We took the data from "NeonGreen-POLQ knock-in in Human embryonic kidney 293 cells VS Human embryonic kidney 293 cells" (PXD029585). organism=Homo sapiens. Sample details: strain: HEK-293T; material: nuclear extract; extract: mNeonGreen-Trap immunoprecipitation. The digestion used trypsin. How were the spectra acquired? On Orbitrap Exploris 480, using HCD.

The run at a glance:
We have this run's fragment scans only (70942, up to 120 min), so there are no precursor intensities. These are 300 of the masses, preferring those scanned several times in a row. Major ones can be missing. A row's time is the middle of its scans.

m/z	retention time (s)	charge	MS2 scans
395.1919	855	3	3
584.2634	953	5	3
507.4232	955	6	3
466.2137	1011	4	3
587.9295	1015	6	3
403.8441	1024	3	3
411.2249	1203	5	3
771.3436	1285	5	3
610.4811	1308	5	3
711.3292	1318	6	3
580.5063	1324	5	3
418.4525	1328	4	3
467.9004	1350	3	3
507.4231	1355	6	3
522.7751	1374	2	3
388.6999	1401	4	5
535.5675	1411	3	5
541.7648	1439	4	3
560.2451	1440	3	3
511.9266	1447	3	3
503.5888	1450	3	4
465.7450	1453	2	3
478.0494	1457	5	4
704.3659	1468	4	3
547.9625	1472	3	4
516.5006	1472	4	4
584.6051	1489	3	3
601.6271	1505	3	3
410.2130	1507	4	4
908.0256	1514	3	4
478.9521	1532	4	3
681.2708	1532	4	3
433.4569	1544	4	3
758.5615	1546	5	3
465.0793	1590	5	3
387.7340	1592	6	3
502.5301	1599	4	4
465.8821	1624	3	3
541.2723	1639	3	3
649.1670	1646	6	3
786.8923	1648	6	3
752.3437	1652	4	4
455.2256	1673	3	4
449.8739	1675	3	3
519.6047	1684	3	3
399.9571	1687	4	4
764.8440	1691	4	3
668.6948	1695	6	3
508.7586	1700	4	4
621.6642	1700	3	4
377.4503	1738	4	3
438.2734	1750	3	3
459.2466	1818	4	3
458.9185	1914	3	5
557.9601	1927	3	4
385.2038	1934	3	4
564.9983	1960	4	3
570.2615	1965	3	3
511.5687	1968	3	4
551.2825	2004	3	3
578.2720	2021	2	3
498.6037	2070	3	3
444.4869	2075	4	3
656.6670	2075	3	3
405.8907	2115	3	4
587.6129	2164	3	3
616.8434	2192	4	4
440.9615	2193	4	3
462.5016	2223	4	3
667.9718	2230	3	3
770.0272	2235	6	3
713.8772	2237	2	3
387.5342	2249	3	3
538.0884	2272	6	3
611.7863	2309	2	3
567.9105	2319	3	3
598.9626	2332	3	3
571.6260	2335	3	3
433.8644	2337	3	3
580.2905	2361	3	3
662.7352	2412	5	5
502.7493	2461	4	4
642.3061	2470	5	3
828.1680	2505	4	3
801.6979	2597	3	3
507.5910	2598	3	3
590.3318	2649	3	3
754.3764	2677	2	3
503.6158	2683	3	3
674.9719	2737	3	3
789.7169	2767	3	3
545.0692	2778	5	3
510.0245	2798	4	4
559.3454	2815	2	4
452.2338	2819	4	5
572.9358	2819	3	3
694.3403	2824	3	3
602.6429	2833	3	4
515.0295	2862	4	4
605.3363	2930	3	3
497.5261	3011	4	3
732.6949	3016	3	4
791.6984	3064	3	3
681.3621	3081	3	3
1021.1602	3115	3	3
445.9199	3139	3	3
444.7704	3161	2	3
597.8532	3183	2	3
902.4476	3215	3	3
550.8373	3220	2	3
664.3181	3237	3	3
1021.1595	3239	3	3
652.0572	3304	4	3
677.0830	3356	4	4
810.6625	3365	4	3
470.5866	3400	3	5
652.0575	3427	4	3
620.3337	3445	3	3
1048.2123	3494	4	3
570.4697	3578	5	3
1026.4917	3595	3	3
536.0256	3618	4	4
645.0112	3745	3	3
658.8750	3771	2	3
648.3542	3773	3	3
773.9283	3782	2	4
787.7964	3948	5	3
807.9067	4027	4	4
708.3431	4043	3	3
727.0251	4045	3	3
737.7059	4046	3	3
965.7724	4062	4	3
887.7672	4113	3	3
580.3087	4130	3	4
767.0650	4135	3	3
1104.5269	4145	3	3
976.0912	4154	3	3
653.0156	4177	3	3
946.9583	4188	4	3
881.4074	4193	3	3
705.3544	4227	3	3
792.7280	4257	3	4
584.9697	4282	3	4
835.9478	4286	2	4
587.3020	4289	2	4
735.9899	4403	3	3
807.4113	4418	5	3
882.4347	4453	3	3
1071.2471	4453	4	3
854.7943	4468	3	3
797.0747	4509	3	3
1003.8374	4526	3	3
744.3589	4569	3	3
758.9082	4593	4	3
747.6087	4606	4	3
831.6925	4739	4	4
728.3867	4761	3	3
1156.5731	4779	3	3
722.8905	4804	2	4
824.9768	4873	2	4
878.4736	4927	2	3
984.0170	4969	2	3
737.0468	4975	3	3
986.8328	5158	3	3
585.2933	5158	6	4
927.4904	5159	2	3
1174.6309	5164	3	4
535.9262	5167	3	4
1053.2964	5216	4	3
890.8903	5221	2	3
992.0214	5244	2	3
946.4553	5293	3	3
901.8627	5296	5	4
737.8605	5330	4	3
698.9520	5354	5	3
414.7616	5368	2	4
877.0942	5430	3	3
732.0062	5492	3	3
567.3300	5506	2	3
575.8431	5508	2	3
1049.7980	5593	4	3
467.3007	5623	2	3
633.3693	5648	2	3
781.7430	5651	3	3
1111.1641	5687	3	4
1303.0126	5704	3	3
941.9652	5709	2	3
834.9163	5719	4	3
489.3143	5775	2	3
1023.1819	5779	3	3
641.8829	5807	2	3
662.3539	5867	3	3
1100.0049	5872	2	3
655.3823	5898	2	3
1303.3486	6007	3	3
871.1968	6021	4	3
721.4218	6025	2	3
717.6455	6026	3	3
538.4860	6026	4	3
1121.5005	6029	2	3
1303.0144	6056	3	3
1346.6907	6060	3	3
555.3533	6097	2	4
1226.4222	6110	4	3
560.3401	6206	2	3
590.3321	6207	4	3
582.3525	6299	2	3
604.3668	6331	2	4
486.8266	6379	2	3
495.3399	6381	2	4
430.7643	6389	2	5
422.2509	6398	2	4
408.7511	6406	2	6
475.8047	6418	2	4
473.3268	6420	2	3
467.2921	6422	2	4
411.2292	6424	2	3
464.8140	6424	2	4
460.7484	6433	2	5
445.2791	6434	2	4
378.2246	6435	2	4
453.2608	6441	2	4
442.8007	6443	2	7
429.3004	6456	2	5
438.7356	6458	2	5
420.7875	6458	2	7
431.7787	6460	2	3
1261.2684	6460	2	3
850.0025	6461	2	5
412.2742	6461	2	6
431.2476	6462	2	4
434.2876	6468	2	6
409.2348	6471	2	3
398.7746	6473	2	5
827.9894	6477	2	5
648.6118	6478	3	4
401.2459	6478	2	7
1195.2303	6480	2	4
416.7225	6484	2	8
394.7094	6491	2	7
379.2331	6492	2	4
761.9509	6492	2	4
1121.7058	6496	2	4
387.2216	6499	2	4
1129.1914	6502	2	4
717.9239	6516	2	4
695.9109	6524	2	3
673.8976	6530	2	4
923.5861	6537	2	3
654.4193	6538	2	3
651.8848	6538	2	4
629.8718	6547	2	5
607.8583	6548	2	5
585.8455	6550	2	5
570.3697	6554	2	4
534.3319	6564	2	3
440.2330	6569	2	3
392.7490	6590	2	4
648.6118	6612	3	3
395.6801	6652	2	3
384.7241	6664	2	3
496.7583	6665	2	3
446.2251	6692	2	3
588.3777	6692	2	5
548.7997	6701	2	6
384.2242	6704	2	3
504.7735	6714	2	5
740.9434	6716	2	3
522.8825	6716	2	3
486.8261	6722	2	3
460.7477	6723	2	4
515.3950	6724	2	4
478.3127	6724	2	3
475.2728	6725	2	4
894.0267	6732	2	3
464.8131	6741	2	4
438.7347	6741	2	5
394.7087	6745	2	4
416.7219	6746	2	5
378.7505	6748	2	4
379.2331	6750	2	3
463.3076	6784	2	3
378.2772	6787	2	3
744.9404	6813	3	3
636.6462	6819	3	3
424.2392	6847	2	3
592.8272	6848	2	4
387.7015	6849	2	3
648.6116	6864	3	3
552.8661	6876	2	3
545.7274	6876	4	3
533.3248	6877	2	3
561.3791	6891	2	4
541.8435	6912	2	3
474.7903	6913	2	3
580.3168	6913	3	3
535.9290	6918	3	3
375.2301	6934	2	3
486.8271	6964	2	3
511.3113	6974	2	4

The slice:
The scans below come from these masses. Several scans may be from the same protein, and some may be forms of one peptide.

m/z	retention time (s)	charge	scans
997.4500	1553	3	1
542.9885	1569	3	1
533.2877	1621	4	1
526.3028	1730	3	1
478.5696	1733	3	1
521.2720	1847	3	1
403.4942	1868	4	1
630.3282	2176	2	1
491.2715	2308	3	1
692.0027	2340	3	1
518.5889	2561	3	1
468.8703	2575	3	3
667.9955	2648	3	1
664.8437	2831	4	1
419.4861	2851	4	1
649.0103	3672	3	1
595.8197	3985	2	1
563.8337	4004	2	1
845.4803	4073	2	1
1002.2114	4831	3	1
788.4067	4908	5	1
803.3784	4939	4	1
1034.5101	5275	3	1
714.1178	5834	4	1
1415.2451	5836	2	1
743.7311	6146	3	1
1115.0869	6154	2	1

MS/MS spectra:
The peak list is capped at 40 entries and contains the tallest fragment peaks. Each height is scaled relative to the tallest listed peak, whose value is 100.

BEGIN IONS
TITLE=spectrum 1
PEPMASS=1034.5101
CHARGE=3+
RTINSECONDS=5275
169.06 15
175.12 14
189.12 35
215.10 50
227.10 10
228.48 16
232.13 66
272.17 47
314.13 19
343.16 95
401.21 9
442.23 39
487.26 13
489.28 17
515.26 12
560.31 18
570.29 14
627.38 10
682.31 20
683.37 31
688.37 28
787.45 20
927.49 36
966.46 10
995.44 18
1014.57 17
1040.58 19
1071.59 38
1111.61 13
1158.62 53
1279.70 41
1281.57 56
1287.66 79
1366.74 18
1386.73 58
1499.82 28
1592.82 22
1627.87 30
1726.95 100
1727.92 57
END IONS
Likeliest peptide: VTAGWPSEPGQGDLNPESPAALGQDLLEPR, high
From: Ras-responsive element-binding protein 1 (RREB1, Q92766)
What each peak is:
175.12 y1
272.17 y2
401.21 y3
487.26 a5
515.26 b5
627.38 y5
927.49 y8
1040.58 y9
1111.61 y10
1279.70 y12
1366.74 y13
1592.82 y15

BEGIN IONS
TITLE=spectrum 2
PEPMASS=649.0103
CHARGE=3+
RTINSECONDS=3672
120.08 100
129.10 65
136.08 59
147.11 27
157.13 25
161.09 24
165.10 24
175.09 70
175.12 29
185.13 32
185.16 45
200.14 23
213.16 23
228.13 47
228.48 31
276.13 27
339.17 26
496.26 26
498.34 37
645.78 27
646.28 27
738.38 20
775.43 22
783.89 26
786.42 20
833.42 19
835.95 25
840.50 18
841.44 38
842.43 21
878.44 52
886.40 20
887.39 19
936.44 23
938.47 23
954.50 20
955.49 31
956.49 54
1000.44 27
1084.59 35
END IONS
Likeliest peptide: KNENLQNLLCGSGAGVISK, low
From: Mitochondrial thiamine pyrophosphate carrier (SLC25A19, Q9HC21), if the peptide is right
What each peak is:
129.10 y1-18
147.11 y1
775.43 y9
878.44 y10
954.50 b8

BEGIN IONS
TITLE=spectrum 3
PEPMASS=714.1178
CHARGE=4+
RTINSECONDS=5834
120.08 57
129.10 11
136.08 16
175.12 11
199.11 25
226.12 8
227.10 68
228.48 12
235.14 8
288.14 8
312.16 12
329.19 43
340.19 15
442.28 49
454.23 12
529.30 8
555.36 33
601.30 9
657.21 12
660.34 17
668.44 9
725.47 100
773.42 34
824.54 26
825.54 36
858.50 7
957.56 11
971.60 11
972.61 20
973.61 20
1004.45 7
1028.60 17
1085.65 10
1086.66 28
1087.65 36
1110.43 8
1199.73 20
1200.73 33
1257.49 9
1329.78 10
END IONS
Likeliest peptide: VSDKVMIPQDEYPEINFVGLLIGPR and an aluminium ion in place of three protons (+23.958 Da), position not fixed by the fragments, high
From: Splicing factor 1 (SF1, Q15637)
What each peak is:
120.08 F immonium
136.08 Y immonium
175.12 y1
199.11 int(PE-28)
226.12 int(PQ)
227.10 int(PE)
312.16 y3-17
329.19 y3
340.19 int(PEI)
442.28 y4
454.23 int(IPQD)
529.30 b5
555.36 y5
601.30 int(PEINF)
657.21 int(PQDE[Cation:Al]Y)
660.34 b6
668.44 y6
725.47 y7
773.42 b7
824.54 y8
971.60 y9
1085.65 y10

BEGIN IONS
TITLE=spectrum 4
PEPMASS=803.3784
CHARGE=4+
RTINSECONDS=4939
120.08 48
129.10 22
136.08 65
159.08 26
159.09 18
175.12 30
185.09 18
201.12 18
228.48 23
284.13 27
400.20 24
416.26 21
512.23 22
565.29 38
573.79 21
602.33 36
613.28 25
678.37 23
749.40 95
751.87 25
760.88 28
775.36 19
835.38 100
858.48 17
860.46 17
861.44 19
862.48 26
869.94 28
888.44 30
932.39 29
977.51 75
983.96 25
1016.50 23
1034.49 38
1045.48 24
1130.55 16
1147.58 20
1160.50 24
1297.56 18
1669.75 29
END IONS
Likeliest peptide: DAMGRPFIQNNPSIPAGFHDLGFTDFSCR, high
From: Ras-responsive element-binding protein 1 (RREB1, Q92766)
What each peak is:
120.08 F immonium
159.08 a2
175.12 y1
512.23 y4
775.36 b7
835.38 y15(2+)
888.44 b8
932.39 y8
983.96 y18(2+)
1016.50 b9
1045.48 y9
1130.55 b10
1160.50 y10
1297.56 y11
1669.75 y15
Likely interfering peptide: VYHPTHLGSATLSSSLSPADTLDIFADLQR (4+, m/z 803.91): b3 400.20, y3 416.26, y5 602.33, y6 749.40, y7 862.48, y8 977.51

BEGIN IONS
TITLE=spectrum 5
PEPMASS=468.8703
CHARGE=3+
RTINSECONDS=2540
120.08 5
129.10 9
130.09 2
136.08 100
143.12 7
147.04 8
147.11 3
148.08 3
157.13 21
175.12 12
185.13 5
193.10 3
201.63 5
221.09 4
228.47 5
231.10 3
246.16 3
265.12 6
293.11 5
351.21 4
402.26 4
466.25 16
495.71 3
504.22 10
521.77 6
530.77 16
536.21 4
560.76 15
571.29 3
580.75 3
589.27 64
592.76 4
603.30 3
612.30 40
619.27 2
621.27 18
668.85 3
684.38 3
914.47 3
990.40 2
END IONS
Likeliest peptide: no reliable match

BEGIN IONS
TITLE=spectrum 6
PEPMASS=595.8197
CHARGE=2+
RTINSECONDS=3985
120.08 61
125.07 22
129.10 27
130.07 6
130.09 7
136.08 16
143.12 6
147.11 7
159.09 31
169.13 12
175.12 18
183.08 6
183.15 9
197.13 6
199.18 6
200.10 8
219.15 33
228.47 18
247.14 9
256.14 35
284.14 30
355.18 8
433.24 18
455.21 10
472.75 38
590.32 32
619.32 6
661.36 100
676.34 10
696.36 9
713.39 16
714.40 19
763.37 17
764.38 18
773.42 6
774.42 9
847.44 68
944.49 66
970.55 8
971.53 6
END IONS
Likeliest peptide: VFPWASSLQR, very high
From: Ras-responsive element-binding protein 1 (RREB1, Q92766)
What each peak is:
120.08 F immonium
159.09 W immonium
175.12 y1
219.15 a2
247.14 b2
256.14 int(PW-28)
284.14 int(PW)
355.18 int(PWA)
472.75 y8(2+)
590.32 y5
661.36 y6
847.44 y7
944.49 y8

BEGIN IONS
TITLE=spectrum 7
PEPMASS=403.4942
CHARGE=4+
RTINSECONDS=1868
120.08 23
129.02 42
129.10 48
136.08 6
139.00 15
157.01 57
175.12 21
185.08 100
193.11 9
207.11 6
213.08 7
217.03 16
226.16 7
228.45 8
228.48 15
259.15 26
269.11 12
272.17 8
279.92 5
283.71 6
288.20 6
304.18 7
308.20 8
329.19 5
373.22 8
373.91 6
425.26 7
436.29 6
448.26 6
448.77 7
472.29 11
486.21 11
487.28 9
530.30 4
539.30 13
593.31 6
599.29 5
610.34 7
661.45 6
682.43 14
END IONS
Likeliest peptide: HMPPLKPKPLVTPR, high
From: Ras-responsive element-binding protein 1 (RREB1, Q92766)
What each peak is:
175.12 y1
269.11 b2
272.17 y2
373.22 y3
472.29 y4
682.43 y6
Likely interfering peptide: HSFNLANHLR (3+, m/z 403.55): y2 288.20, y3 425.26, b4 486.21, b5 599.29, y5 610.34

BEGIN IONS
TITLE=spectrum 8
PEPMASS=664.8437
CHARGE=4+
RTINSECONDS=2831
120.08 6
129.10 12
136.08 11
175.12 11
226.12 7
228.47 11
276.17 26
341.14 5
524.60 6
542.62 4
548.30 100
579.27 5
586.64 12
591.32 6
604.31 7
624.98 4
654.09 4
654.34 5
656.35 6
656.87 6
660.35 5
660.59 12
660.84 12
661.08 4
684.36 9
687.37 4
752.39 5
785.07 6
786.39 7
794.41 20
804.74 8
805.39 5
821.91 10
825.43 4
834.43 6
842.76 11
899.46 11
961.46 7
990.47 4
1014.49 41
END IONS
Likeliest peptide: LNGTLREDDNRILRPWQSSETR, high
From: Splicing factor 1 (SF1, Q15637)
What each peak is:
175.12 y1
276.17 y2
548.30 y13(3+)
579.27 y5
586.64 y14(3+)
624.98 y15(3+)
660.59 p-17(4+)
660.84 p-17(4+) 13C
794.41 b20(3+)
899.46 b8
990.47 y8
1014.49 b9

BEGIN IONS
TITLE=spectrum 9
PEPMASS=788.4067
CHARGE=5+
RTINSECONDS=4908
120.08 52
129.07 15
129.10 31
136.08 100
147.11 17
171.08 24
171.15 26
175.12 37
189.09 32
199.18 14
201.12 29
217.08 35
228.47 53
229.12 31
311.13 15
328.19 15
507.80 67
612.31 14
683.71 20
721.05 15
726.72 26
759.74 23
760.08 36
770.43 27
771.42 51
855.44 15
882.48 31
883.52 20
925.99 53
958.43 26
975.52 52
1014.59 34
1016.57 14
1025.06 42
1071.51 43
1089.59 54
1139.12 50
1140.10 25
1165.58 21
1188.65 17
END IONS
Likeliest peptide: TDGSFVVHDIPSGSYVVEVVSPAYRFDPVRVDITSK, high
From: Endoplasmic reticulum membrane protein complex subunit 7 (EMC7, Q9NPA0)
What each peak is:
120.08 F immonium
129.10 y1-18
136.08 Y immonium
147.11 y1
189.09 a2
201.12 int(DI-28)
217.08 b2
229.12 int(DI)
328.19 int(VVE)
507.80 y9(2+)
683.71 y18(3+)
726.72 y19(3+)
759.74 y20(3+)
760.08 y20(3+) 13C
882.48 y15(2+)
925.99 y16(2+)
958.43 b9
975.52 y17(2+)
1014.59 y9
1025.06 y18(2+)
1071.51 b10
1089.59 y19(2+)
1139.12 y20(2+)
1188.65 y21(2+)

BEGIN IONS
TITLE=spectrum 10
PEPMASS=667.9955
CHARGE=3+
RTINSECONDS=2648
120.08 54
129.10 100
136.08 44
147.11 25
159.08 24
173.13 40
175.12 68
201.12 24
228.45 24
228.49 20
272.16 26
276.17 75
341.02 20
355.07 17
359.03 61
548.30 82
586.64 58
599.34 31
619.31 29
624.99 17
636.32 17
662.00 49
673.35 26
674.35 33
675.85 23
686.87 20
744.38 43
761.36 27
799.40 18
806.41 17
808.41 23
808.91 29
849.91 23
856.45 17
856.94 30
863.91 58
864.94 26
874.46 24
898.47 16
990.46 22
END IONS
Relative to scan 8, the neutral mass is about 654.38 Da lighter. Recurring here: that scan's y1, y2, y8, y13(3+) and y14(3+).
Likeliest peptide: EDDNRILRPWQSSETR, high
From: Splicing factor 1 (SF1, Q15637)
What each peak is:
175.12 y1
276.17 y2
548.30 y13(3+)
586.64 y14(3+)
662.00 p-18(3+)
686.87 y11(2+)
799.40 b13(2+)
863.91 b14(2+)
990.46 y8

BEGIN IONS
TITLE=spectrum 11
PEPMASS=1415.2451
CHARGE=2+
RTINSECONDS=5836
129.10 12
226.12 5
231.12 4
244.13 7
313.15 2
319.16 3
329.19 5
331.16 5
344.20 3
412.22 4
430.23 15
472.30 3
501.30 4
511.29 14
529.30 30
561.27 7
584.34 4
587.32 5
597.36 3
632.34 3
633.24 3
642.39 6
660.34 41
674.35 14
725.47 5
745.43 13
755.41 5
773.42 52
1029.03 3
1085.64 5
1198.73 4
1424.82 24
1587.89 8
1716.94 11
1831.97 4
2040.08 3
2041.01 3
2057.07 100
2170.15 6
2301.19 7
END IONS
Compared with scan 3, the neutral mass is about 23.97 Da lighter. The peaks in common include scan 3's b5, b6, b7, y3, y7 and y10.
Likeliest peptide: VSDKVMIPQDEYPEINFVGLLIGPR, very high
From: Splicing factor 1 (SF1, Q15637)
What each peak is:
226.12 int(PQ)
231.12 int(VM)
244.13 int(DK)
313.15 int(SDK-18)
329.19 y3
331.16 int(SDK)
344.20 int(VMI)
412.22 b4-18
430.23 b4
472.30 int(KVMI)
501.30 a5
511.29 b5-18
529.30 b5
632.34 a6
660.34 b6
725.47 y7
745.43 a7
755.41 b7-18
773.42 b7
1029.03 y18(2+)
1085.64 y10
1198.73 y11
1424.82 y13
1587.89 y14
1716.94 y15
1831.97 y16
2057.07 y18
2170.15 y19
2301.19 y20

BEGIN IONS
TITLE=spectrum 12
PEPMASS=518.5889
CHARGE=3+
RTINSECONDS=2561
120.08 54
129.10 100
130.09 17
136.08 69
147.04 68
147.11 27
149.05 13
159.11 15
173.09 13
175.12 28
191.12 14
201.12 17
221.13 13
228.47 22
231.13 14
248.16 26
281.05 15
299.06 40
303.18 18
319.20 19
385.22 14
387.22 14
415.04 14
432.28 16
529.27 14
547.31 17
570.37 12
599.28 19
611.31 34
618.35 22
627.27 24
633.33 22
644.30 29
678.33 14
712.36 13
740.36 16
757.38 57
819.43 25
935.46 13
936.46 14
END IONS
Likeliest peptide: unidentified

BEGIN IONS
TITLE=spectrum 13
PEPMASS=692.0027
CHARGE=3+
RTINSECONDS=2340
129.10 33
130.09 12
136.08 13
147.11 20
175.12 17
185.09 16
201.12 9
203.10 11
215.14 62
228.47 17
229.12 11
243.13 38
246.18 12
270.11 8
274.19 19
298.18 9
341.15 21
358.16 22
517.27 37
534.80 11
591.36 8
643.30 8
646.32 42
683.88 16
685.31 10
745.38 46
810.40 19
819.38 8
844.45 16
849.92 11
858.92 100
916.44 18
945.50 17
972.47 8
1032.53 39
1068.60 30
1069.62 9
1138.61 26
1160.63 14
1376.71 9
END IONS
Likeliest peptide: LEDPGADSEKSTVVEGGEVR, very high
From: Homeobox protein DLX-1 (DLX1, P56177)
What each peak is:
175.12 y1
201.12 int(TV)
215.14 a2
229.12 int(VE)
243.13 b2
270.11 int(DPG)
274.19 y2
341.15 int(DPGA)
358.16 b3
517.27 y5
646.32 y6
745.38 y7
810.40 y16(2+)
844.45 y8
849.92 y17-18(2+)
858.92 y17(2+)
916.44 y18(2+)
945.50 y9
1032.53 y10
1160.63 y11
1376.71 y13

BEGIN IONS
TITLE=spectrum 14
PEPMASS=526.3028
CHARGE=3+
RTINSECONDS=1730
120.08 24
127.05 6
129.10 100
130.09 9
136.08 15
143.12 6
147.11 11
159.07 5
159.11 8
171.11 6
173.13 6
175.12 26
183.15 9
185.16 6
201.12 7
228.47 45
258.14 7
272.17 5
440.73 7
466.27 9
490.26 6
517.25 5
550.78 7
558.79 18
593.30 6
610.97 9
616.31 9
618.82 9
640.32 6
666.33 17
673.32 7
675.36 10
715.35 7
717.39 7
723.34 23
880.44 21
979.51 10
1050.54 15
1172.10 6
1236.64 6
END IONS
Likeliest peptide: KVLSVAVYNHYKR, very high
From: ATP-dependent clpX-like chaperone, mitochondrial (CLPX, O76031)
What each peak is:
136.08 Y immonium
175.12 y1
258.14 int(SVA)
440.73 y6(2+)
466.27 y3
490.26 y7(2+)
618.82 y10(2+)
675.36 y11(2+)
717.39 y5
880.44 y6
979.51 y7
1050.54 y8
1236.64 y10

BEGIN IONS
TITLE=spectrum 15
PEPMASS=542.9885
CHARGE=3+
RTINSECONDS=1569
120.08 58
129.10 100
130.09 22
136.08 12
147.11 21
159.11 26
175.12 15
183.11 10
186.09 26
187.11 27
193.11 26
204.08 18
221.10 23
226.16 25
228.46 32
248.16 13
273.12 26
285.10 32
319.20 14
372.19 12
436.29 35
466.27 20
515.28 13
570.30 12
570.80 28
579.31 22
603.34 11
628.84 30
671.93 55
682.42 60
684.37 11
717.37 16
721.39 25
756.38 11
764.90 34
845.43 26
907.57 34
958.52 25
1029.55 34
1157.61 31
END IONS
Compared with scan 7, the neutral mass is about 16.00 Da heavier. Shared peaks include that scan's y1 and y6. Moved by the same mass: that scan's b2 to 285.10.
Likeliest peptide: HM[Oxidation]PPLKPKPLVTPR, high
From: Ras-responsive element-binding protein 1 (RREB1, Q92766)
What each peak is:
175.12 y1
221.10 b2-64
285.10 b2
671.93 y12(2+)
682.42 y6
907.57 y8
Likely interfering peptide: VSGQVQALQNHYRK (3+, m/z 543.29): y1 147.11, b2 187.11, b4 372.19, y4 603.34, y6 845.43, y7 958.52, y9 1157.61

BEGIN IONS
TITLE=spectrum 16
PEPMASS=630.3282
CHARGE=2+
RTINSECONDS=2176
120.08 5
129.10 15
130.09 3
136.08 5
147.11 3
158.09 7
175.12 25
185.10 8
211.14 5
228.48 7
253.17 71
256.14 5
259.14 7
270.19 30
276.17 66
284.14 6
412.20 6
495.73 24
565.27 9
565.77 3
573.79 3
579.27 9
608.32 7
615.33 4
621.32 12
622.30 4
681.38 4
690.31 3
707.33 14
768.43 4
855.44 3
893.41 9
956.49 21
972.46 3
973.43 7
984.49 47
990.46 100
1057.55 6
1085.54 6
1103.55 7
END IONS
Relative to scan 10, this peptide measures about 742.32 Da lighter. Recurring here: scan 10's y1, y2 and y8.
Likeliest peptide: LRPWQSSETR, very high
From: Splicing factor 1 (SF1, Q15637)
What each peak is:
158.09 y1-17
175.12 y1
253.17 b2-17
256.14 int(PW-28)
259.14 y2-17
270.19 b2
276.17 y2
284.14 int(PW)
412.20 int(PWQ)
495.73 y8(2+)
565.27 y9-17(2+)
573.79 y9(2+)
579.27 y5
621.32 p-18(2+)
681.38 b5
690.31 y6-17
707.33 y6
855.44 b7
893.41 y7
956.49 a8
984.49 b8
990.46 y8
1057.55 a9
1085.54 b9

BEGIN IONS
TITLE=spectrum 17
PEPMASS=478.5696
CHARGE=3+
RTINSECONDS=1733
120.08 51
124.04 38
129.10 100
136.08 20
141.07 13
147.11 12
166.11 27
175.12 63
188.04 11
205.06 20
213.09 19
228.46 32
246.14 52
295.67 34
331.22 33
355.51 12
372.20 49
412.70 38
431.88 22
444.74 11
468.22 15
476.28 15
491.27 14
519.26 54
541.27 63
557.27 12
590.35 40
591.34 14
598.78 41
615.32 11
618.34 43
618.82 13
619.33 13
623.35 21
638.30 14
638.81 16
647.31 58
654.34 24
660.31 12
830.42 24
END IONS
Likeliest peptide: GM[Oxidation]VQNHQFSTLR, high
From: A-kinase anchor protein 17A (AKAP17A, Q02040)
What each peak is:
120.08 F immonium
141.07 b2-64
175.12 y1
205.06 b2
444.74 y7(2+)
476.28 y4
557.27 y9-17(2+)
615.32 y10(2+)
623.35 y5

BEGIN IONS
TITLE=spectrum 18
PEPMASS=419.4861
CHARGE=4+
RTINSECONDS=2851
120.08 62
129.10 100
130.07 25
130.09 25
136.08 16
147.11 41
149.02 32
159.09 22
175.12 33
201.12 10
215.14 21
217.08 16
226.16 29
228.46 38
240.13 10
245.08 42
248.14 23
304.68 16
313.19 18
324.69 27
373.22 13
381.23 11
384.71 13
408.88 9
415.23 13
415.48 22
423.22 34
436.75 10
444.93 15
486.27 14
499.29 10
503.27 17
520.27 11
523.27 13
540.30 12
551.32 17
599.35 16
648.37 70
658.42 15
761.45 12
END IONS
Likeliest peptide: IGLLDSEWIPVSFAK, high
From: Amphoterin-induced protein 2 (AMIGO2, Q86SJ2)
What each peak is:
120.08 F immonium
129.10 y1-18
130.09 y1-17
147.11 y1
159.09 W immonium
201.12 y2-17
324.69 y6(2+)
381.23 y7(2+)
415.23 p-17(4+)
551.32 y5
648.37 y6
761.45 y7

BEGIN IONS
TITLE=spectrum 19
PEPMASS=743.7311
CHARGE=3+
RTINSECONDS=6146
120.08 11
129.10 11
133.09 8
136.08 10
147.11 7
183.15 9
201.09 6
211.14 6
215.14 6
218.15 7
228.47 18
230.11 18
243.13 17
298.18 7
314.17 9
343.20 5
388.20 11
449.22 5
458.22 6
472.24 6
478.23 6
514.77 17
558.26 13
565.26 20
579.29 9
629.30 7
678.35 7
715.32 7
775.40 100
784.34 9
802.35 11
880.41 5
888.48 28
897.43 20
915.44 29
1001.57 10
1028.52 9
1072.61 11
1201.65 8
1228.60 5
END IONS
Likeliest peptide: TQLEQDSIIEALLPLSMEAK, very high
From: Ras-responsive element-binding protein 1 (RREB1, Q92766)
What each peak is:
129.10 y1-18
147.11 y1
183.15 int(LP-28)
201.09 int(EA)
211.14 int(LP)
215.14 int(LE-28)
218.15 y2
230.11 b2
243.13 int(LE)
298.18 int(PLS)
314.17 int(IEA)
343.20 b3
388.20 y7(2+)
472.24 b4
478.23 y4
558.26 int(PLSME)
565.26 y5
629.30 int(PLSMEA)
678.35 y6
715.32 b6
775.40 y7
784.34 b7-18
802.35 b7
888.48 y8
897.43 b8-18
915.44 b8
1001.57 y9
1028.52 b9
1072.61 y10
1201.65 y11
1228.60 b11

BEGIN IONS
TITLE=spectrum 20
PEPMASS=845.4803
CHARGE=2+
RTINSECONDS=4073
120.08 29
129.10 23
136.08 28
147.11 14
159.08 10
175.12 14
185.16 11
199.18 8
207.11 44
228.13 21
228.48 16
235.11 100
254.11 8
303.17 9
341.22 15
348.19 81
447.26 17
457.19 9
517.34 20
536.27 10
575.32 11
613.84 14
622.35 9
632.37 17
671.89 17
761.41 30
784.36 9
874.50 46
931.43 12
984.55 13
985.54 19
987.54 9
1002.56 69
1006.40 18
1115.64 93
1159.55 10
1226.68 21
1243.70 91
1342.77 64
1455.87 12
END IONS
Likeliest peptide: AYIVQLQIEDLTRK, very high
From: Splicing factor 1 (SF1, Q15637)
What each peak is:
129.10 y1-18
136.08 Y immonium
147.11 y1
207.11 a2
228.13 int(VQ)
235.11 b2
341.22 int(IVQ)
348.19 b3
447.26 b4
517.34 y4
575.32 b5
613.84 y10-17(2+)
622.35 y10(2+)
632.37 y5
671.89 y11(2+)
761.41 y6
874.50 y7
984.55 y8-18
985.54 y8-17
1002.56 y8
1115.64 y9
1226.68 y10-17
1243.70 y10
1342.77 y11

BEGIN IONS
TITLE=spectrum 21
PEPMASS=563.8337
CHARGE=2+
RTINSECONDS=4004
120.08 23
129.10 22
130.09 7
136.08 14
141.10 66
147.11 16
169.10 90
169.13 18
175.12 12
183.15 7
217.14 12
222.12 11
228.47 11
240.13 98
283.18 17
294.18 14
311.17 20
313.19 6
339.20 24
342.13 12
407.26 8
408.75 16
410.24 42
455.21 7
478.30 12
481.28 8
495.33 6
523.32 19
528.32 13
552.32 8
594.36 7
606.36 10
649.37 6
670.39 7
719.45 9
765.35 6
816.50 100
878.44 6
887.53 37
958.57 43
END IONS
Likeliest peptide: APAAPLQAIFK, very high
From: Ras-responsive element-binding protein 1 (RREB1, Q92766)
What each peak is:
120.08 F immonium
129.10 y1-18
130.09 y1-17
141.10 a2
147.11 y1
169.10 b2
222.12 b3-18
240.13 b3
283.18 a4
294.18 y2
311.17 b4
313.19 int(LQA)
339.20 int(PLQ)
407.26 y3
408.75 y7(2+)
410.24 int(APLQ)
478.30 y4
523.32 int(PLQAI)
528.32 y10(2+)
606.36 y5
649.37 b7
670.39 int(PLQAIF)
719.45 y6
816.50 y7
887.53 y8
958.57 y9

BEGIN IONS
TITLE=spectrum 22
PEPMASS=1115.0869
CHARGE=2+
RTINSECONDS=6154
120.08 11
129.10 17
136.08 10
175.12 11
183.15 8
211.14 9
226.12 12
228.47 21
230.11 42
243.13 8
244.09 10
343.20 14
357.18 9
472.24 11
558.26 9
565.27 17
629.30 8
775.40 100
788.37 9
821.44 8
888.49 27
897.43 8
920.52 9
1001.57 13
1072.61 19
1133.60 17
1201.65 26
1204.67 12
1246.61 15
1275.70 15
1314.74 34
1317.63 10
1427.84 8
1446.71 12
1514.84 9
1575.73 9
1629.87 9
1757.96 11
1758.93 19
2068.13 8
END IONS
The same neutral mass as scan 19, in a different charge state and at about the same time. Shared peaks include scan 19's b3, b4, y5, y7, y8, y9, y10 and y11.
Likeliest peptide: TQLEQDSIIEALLPLSMEAK, very high
From: Ras-responsive element-binding protein 1 (RREB1, Q92766)
What each peak is:
129.10 y1-18
183.15 int(LP-28)
211.14 int(LP)
230.11 b2
243.13 int(LE)
244.09 int(QD)
343.20 b3
472.24 b4
558.26 int(PLSME)
565.27 y5
629.30 int(PLSMEA)
775.40 y7
888.49 y8
897.43 b8-18
1001.57 y9
1072.61 y10
1201.65 y11
1314.74 y12
1514.84 y14
1629.87 y15

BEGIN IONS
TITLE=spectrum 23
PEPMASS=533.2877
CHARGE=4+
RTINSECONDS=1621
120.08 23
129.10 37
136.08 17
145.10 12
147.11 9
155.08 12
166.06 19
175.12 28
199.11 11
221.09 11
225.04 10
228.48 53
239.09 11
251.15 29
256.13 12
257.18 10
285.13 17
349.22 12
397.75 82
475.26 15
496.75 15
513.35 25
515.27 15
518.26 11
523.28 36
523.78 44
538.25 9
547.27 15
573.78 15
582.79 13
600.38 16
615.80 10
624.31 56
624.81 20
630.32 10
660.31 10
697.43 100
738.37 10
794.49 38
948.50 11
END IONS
Likeliest peptide: IHEKDPNSATATAPPSPLKR, high
From: Ras-responsive element-binding protein 1 (RREB1, Q92766)
What each peak is:
175.12 y1
251.15 b2
257.18 y4(2+)
349.22 y6(2+)
397.75 y7(2+)
496.75 b9(2+)
513.35 y4
538.25 b10-18(2+)
547.27 b10(2+)
573.78 b11-18(2+)
582.79 b11(2+)
600.38 y5
624.31 b12-18(2+)
624.81 b12-17(2+)
660.31 b13-17(2+)
697.43 y6
794.49 y7

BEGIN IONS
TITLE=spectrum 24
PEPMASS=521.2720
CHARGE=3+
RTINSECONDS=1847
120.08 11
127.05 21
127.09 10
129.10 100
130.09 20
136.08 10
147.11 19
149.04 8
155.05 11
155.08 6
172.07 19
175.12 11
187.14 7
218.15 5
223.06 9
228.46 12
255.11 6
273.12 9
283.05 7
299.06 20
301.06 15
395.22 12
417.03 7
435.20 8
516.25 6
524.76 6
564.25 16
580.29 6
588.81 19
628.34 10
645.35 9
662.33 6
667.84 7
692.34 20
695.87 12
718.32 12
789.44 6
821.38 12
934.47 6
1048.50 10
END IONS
Likeliest peptide: GNTLKNIEKECNAK, very high
From: Splicing factor 1 (SF1, Q15637)
What each peak is:
129.10 y1-18
130.09 y1-17
147.11 y1
155.05 b2-17
172.07 b2
218.15 y2
255.11 b3-18
273.12 b3
435.20 y4
516.25 y9-17(2+)
524.76 y9(2+)
564.25 y5
580.29 y10-17(2+)
588.81 y10(2+)
628.34 b6
645.35 y11(2+)
692.34 y6
695.87 y12(2+)
821.38 y7
934.47 y8
1048.50 y9

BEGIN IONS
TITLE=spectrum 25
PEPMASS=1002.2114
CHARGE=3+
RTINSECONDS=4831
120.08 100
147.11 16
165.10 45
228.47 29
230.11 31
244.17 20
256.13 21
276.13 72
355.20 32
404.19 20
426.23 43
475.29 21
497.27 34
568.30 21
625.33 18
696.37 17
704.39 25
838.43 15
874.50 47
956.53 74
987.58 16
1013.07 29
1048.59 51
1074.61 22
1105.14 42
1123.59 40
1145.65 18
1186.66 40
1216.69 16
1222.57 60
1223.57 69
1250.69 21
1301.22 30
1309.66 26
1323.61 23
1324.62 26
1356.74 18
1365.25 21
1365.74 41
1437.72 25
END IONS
Likeliest peptide: FQQTQYLALPERAELAASLGLTQTQVK, very high
From: Homeobox protein DLX-1 (DLX1, P56177) (or a close relative)
What each peak is:
120.08 F immonium
147.11 y1
230.11 int(QT)
276.13 b2
404.19 b3
475.29 y4
696.37 int(PERAEL)
704.39 y6
838.43 b14(2+)
874.50 y8
956.53 y18(2+)
987.58 y9
1013.07 y19(2+)
1048.59 y20(2+)
1074.61 y10
1105.14 y21(2+)
1145.65 y11
1186.66 y22(2+)
1216.69 y12
1250.69 y23(2+)
1301.22 y24(2+)
1356.74 y25-17(2+)
1365.25 y25(2+)
1365.74 y25(2+) 13C

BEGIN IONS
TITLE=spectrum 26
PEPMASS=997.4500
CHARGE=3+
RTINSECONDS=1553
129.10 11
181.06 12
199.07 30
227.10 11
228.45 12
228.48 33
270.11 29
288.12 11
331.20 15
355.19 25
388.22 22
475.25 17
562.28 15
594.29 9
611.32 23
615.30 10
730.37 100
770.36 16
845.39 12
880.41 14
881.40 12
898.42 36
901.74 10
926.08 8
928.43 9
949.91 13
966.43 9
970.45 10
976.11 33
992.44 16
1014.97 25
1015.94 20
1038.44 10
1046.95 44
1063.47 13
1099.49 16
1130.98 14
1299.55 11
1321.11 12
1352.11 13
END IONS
Likeliest peptide: [Acetyl]-SSAPEKQQPPHGGGGGGGGGGGAAM[Oxidation]DPASSGPSK, high
From: Forkhead box protein F1 (FOXF1, Q12946)
What each peak is:
129.10 y1-18
199.07 b2-18
227.10 int(PE)
270.11 b3-18
288.12 b3
331.20 y3
355.19 int(PEK)
388.22 y4
475.25 y5
562.28 y6
611.32 int(PEKQQ)
615.30 b11(2+)
730.37 y8
770.36 b7
845.39 y9
880.41 b8-18
881.40 b8-17
898.42 b8
901.74 y31(3+)
949.91 y24(2+)
976.11 p-64(3+)
992.44 y10
1038.44 y26-17(2+)
1046.95 y26(2+)
1063.47 y11
1130.98 b26(2+)
1352.11 y31(2+)

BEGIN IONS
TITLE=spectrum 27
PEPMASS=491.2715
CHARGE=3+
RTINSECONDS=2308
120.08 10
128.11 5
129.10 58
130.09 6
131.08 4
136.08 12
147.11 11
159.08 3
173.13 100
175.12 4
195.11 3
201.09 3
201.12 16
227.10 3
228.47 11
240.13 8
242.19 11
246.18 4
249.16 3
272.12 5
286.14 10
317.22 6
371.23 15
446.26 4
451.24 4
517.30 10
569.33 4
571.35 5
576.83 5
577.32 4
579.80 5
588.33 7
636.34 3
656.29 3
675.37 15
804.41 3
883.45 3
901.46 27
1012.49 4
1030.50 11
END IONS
Likeliest peptide: SIIKEPESAAEAVK, very high
From: ATP-dependent clpX-like chaperone, mitochondrial (CLPX, O76031)
What each peak is:
129.10 y1-18
130.09 y1-17
131.08 int(SA-28)
147.11 y1
159.08 int(SA)
173.13 a2
201.09 int(AE)
201.12 b2
227.10 int(EP)
242.19 int(IK)
246.18 y2
272.12 int(AAE)
317.22 y3
371.23 int(IKE)
446.26 y4
451.24 y9(2+)
517.30 y5
579.80 y11(2+)
588.33 y6
636.34 y12(2+)
675.37 y7
804.41 y8
883.45 y9-18
901.46 y9
1012.49 y10-18
1030.50 y10

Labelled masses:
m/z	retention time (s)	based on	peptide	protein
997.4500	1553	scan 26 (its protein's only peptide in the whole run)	[Acetyl]-SSAPEKQQPPHGGGGGGGGGGGAAM[Oxidation]DPASSGPSK	FOXF1 (rests on one peptide)
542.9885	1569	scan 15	HM[Oxidation]PPLKPKPLVTPR	RREB1
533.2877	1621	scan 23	IHEKDPNSATATAPPSPLKR	RREB1
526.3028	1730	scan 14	KVLSVAVYNHYKR	CLPX
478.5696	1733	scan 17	GM[Oxidation]VQNHQFSTLR	AKAP17A
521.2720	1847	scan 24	GNTLKNIEKECNAK	SF1
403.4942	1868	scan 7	HMPPLKPKPLVTPR	RREB1
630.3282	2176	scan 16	LRPWQSSETR	SF1
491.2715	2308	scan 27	SIIKEPESAAEAVK	CLPX
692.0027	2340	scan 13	LEDPGADSEKSTVVEGGEVR	DLX1
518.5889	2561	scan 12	unknown	-
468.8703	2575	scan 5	unknown	-
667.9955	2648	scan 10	EDDNRILRPWQSSETR	SF1
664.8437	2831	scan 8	LNGTLREDDNRILRPWQSSETR	SF1
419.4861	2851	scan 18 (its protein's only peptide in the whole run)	IGLLDSEWIPVSFAK	AMIGO2 (rests on one peptide)
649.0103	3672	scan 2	KNENLQNLLCGSGAGVISK (uncertain)	SLC25A19, if the peptide is right
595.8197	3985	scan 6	VFPWASSLQR	RREB1
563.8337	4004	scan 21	APAAPLQAIFK	RREB1
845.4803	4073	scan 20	AYIVQLQIEDLTRK	SF1
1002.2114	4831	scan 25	FQQTQYLALPERAELAASLGLTQTQVK	DLX1 (or a close relative)
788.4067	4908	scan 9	TDGSFVVHDIPSGSYVVEVVSPAYRFDPVRVDITSK	EMC7
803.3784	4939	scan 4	DAMGRPFIQNNPSIPAGFHDLGFTDFSCR	RREB1
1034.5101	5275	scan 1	VTAGWPSEPGQGDLNPESPAALGQDLLEPR	RREB1
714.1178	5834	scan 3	VSDKVMIPQDEYPEINFVGLLIGPR + an aluminium ion in place of three protons (+23.958 Da) (site open)	SF1
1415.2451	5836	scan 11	VSDKVMIPQDEYPEINFVGLLIGPR	SF1
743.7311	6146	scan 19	TQLEQDSIIEALLPLSMEAK	RREB1
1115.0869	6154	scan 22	TQLEQDSIIEALLPLSMEAK	RREB1

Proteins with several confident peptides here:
- Scans 1, 4, 6, 7, 15, 19, 21, 22 and 23: 7 peptides of Ras-responsive element-binding protein 1 (RREB1, Q92766). These scans cover residues 146-165, 264-292, 492-516, 594-613, 1254-1263 and 1636-1665 of its 1687 residues.
- Scans 3, 8, 10, 11, 16, 20 and 24: 6 peptides of Splicing factor 1 (SF1, Q15637). These scans cover residues 51-64, 136-174 and 250-271 of its 639 residues.
- Scans 13 and 25: 2 peptides of Homeobox protein DLX-1 (DLX1, P56177). These scans cover residues 101-120 and 147-173 of its 255 residues. 1 of the peptides could also come from a close relative.
- Scans 14 and 27: 2 peptides of ATP-dependent clpX-like chaperone, mitochondrial (CLPX, O76031). These scans cover residues 145-158 and 188-200 of its 633 residues.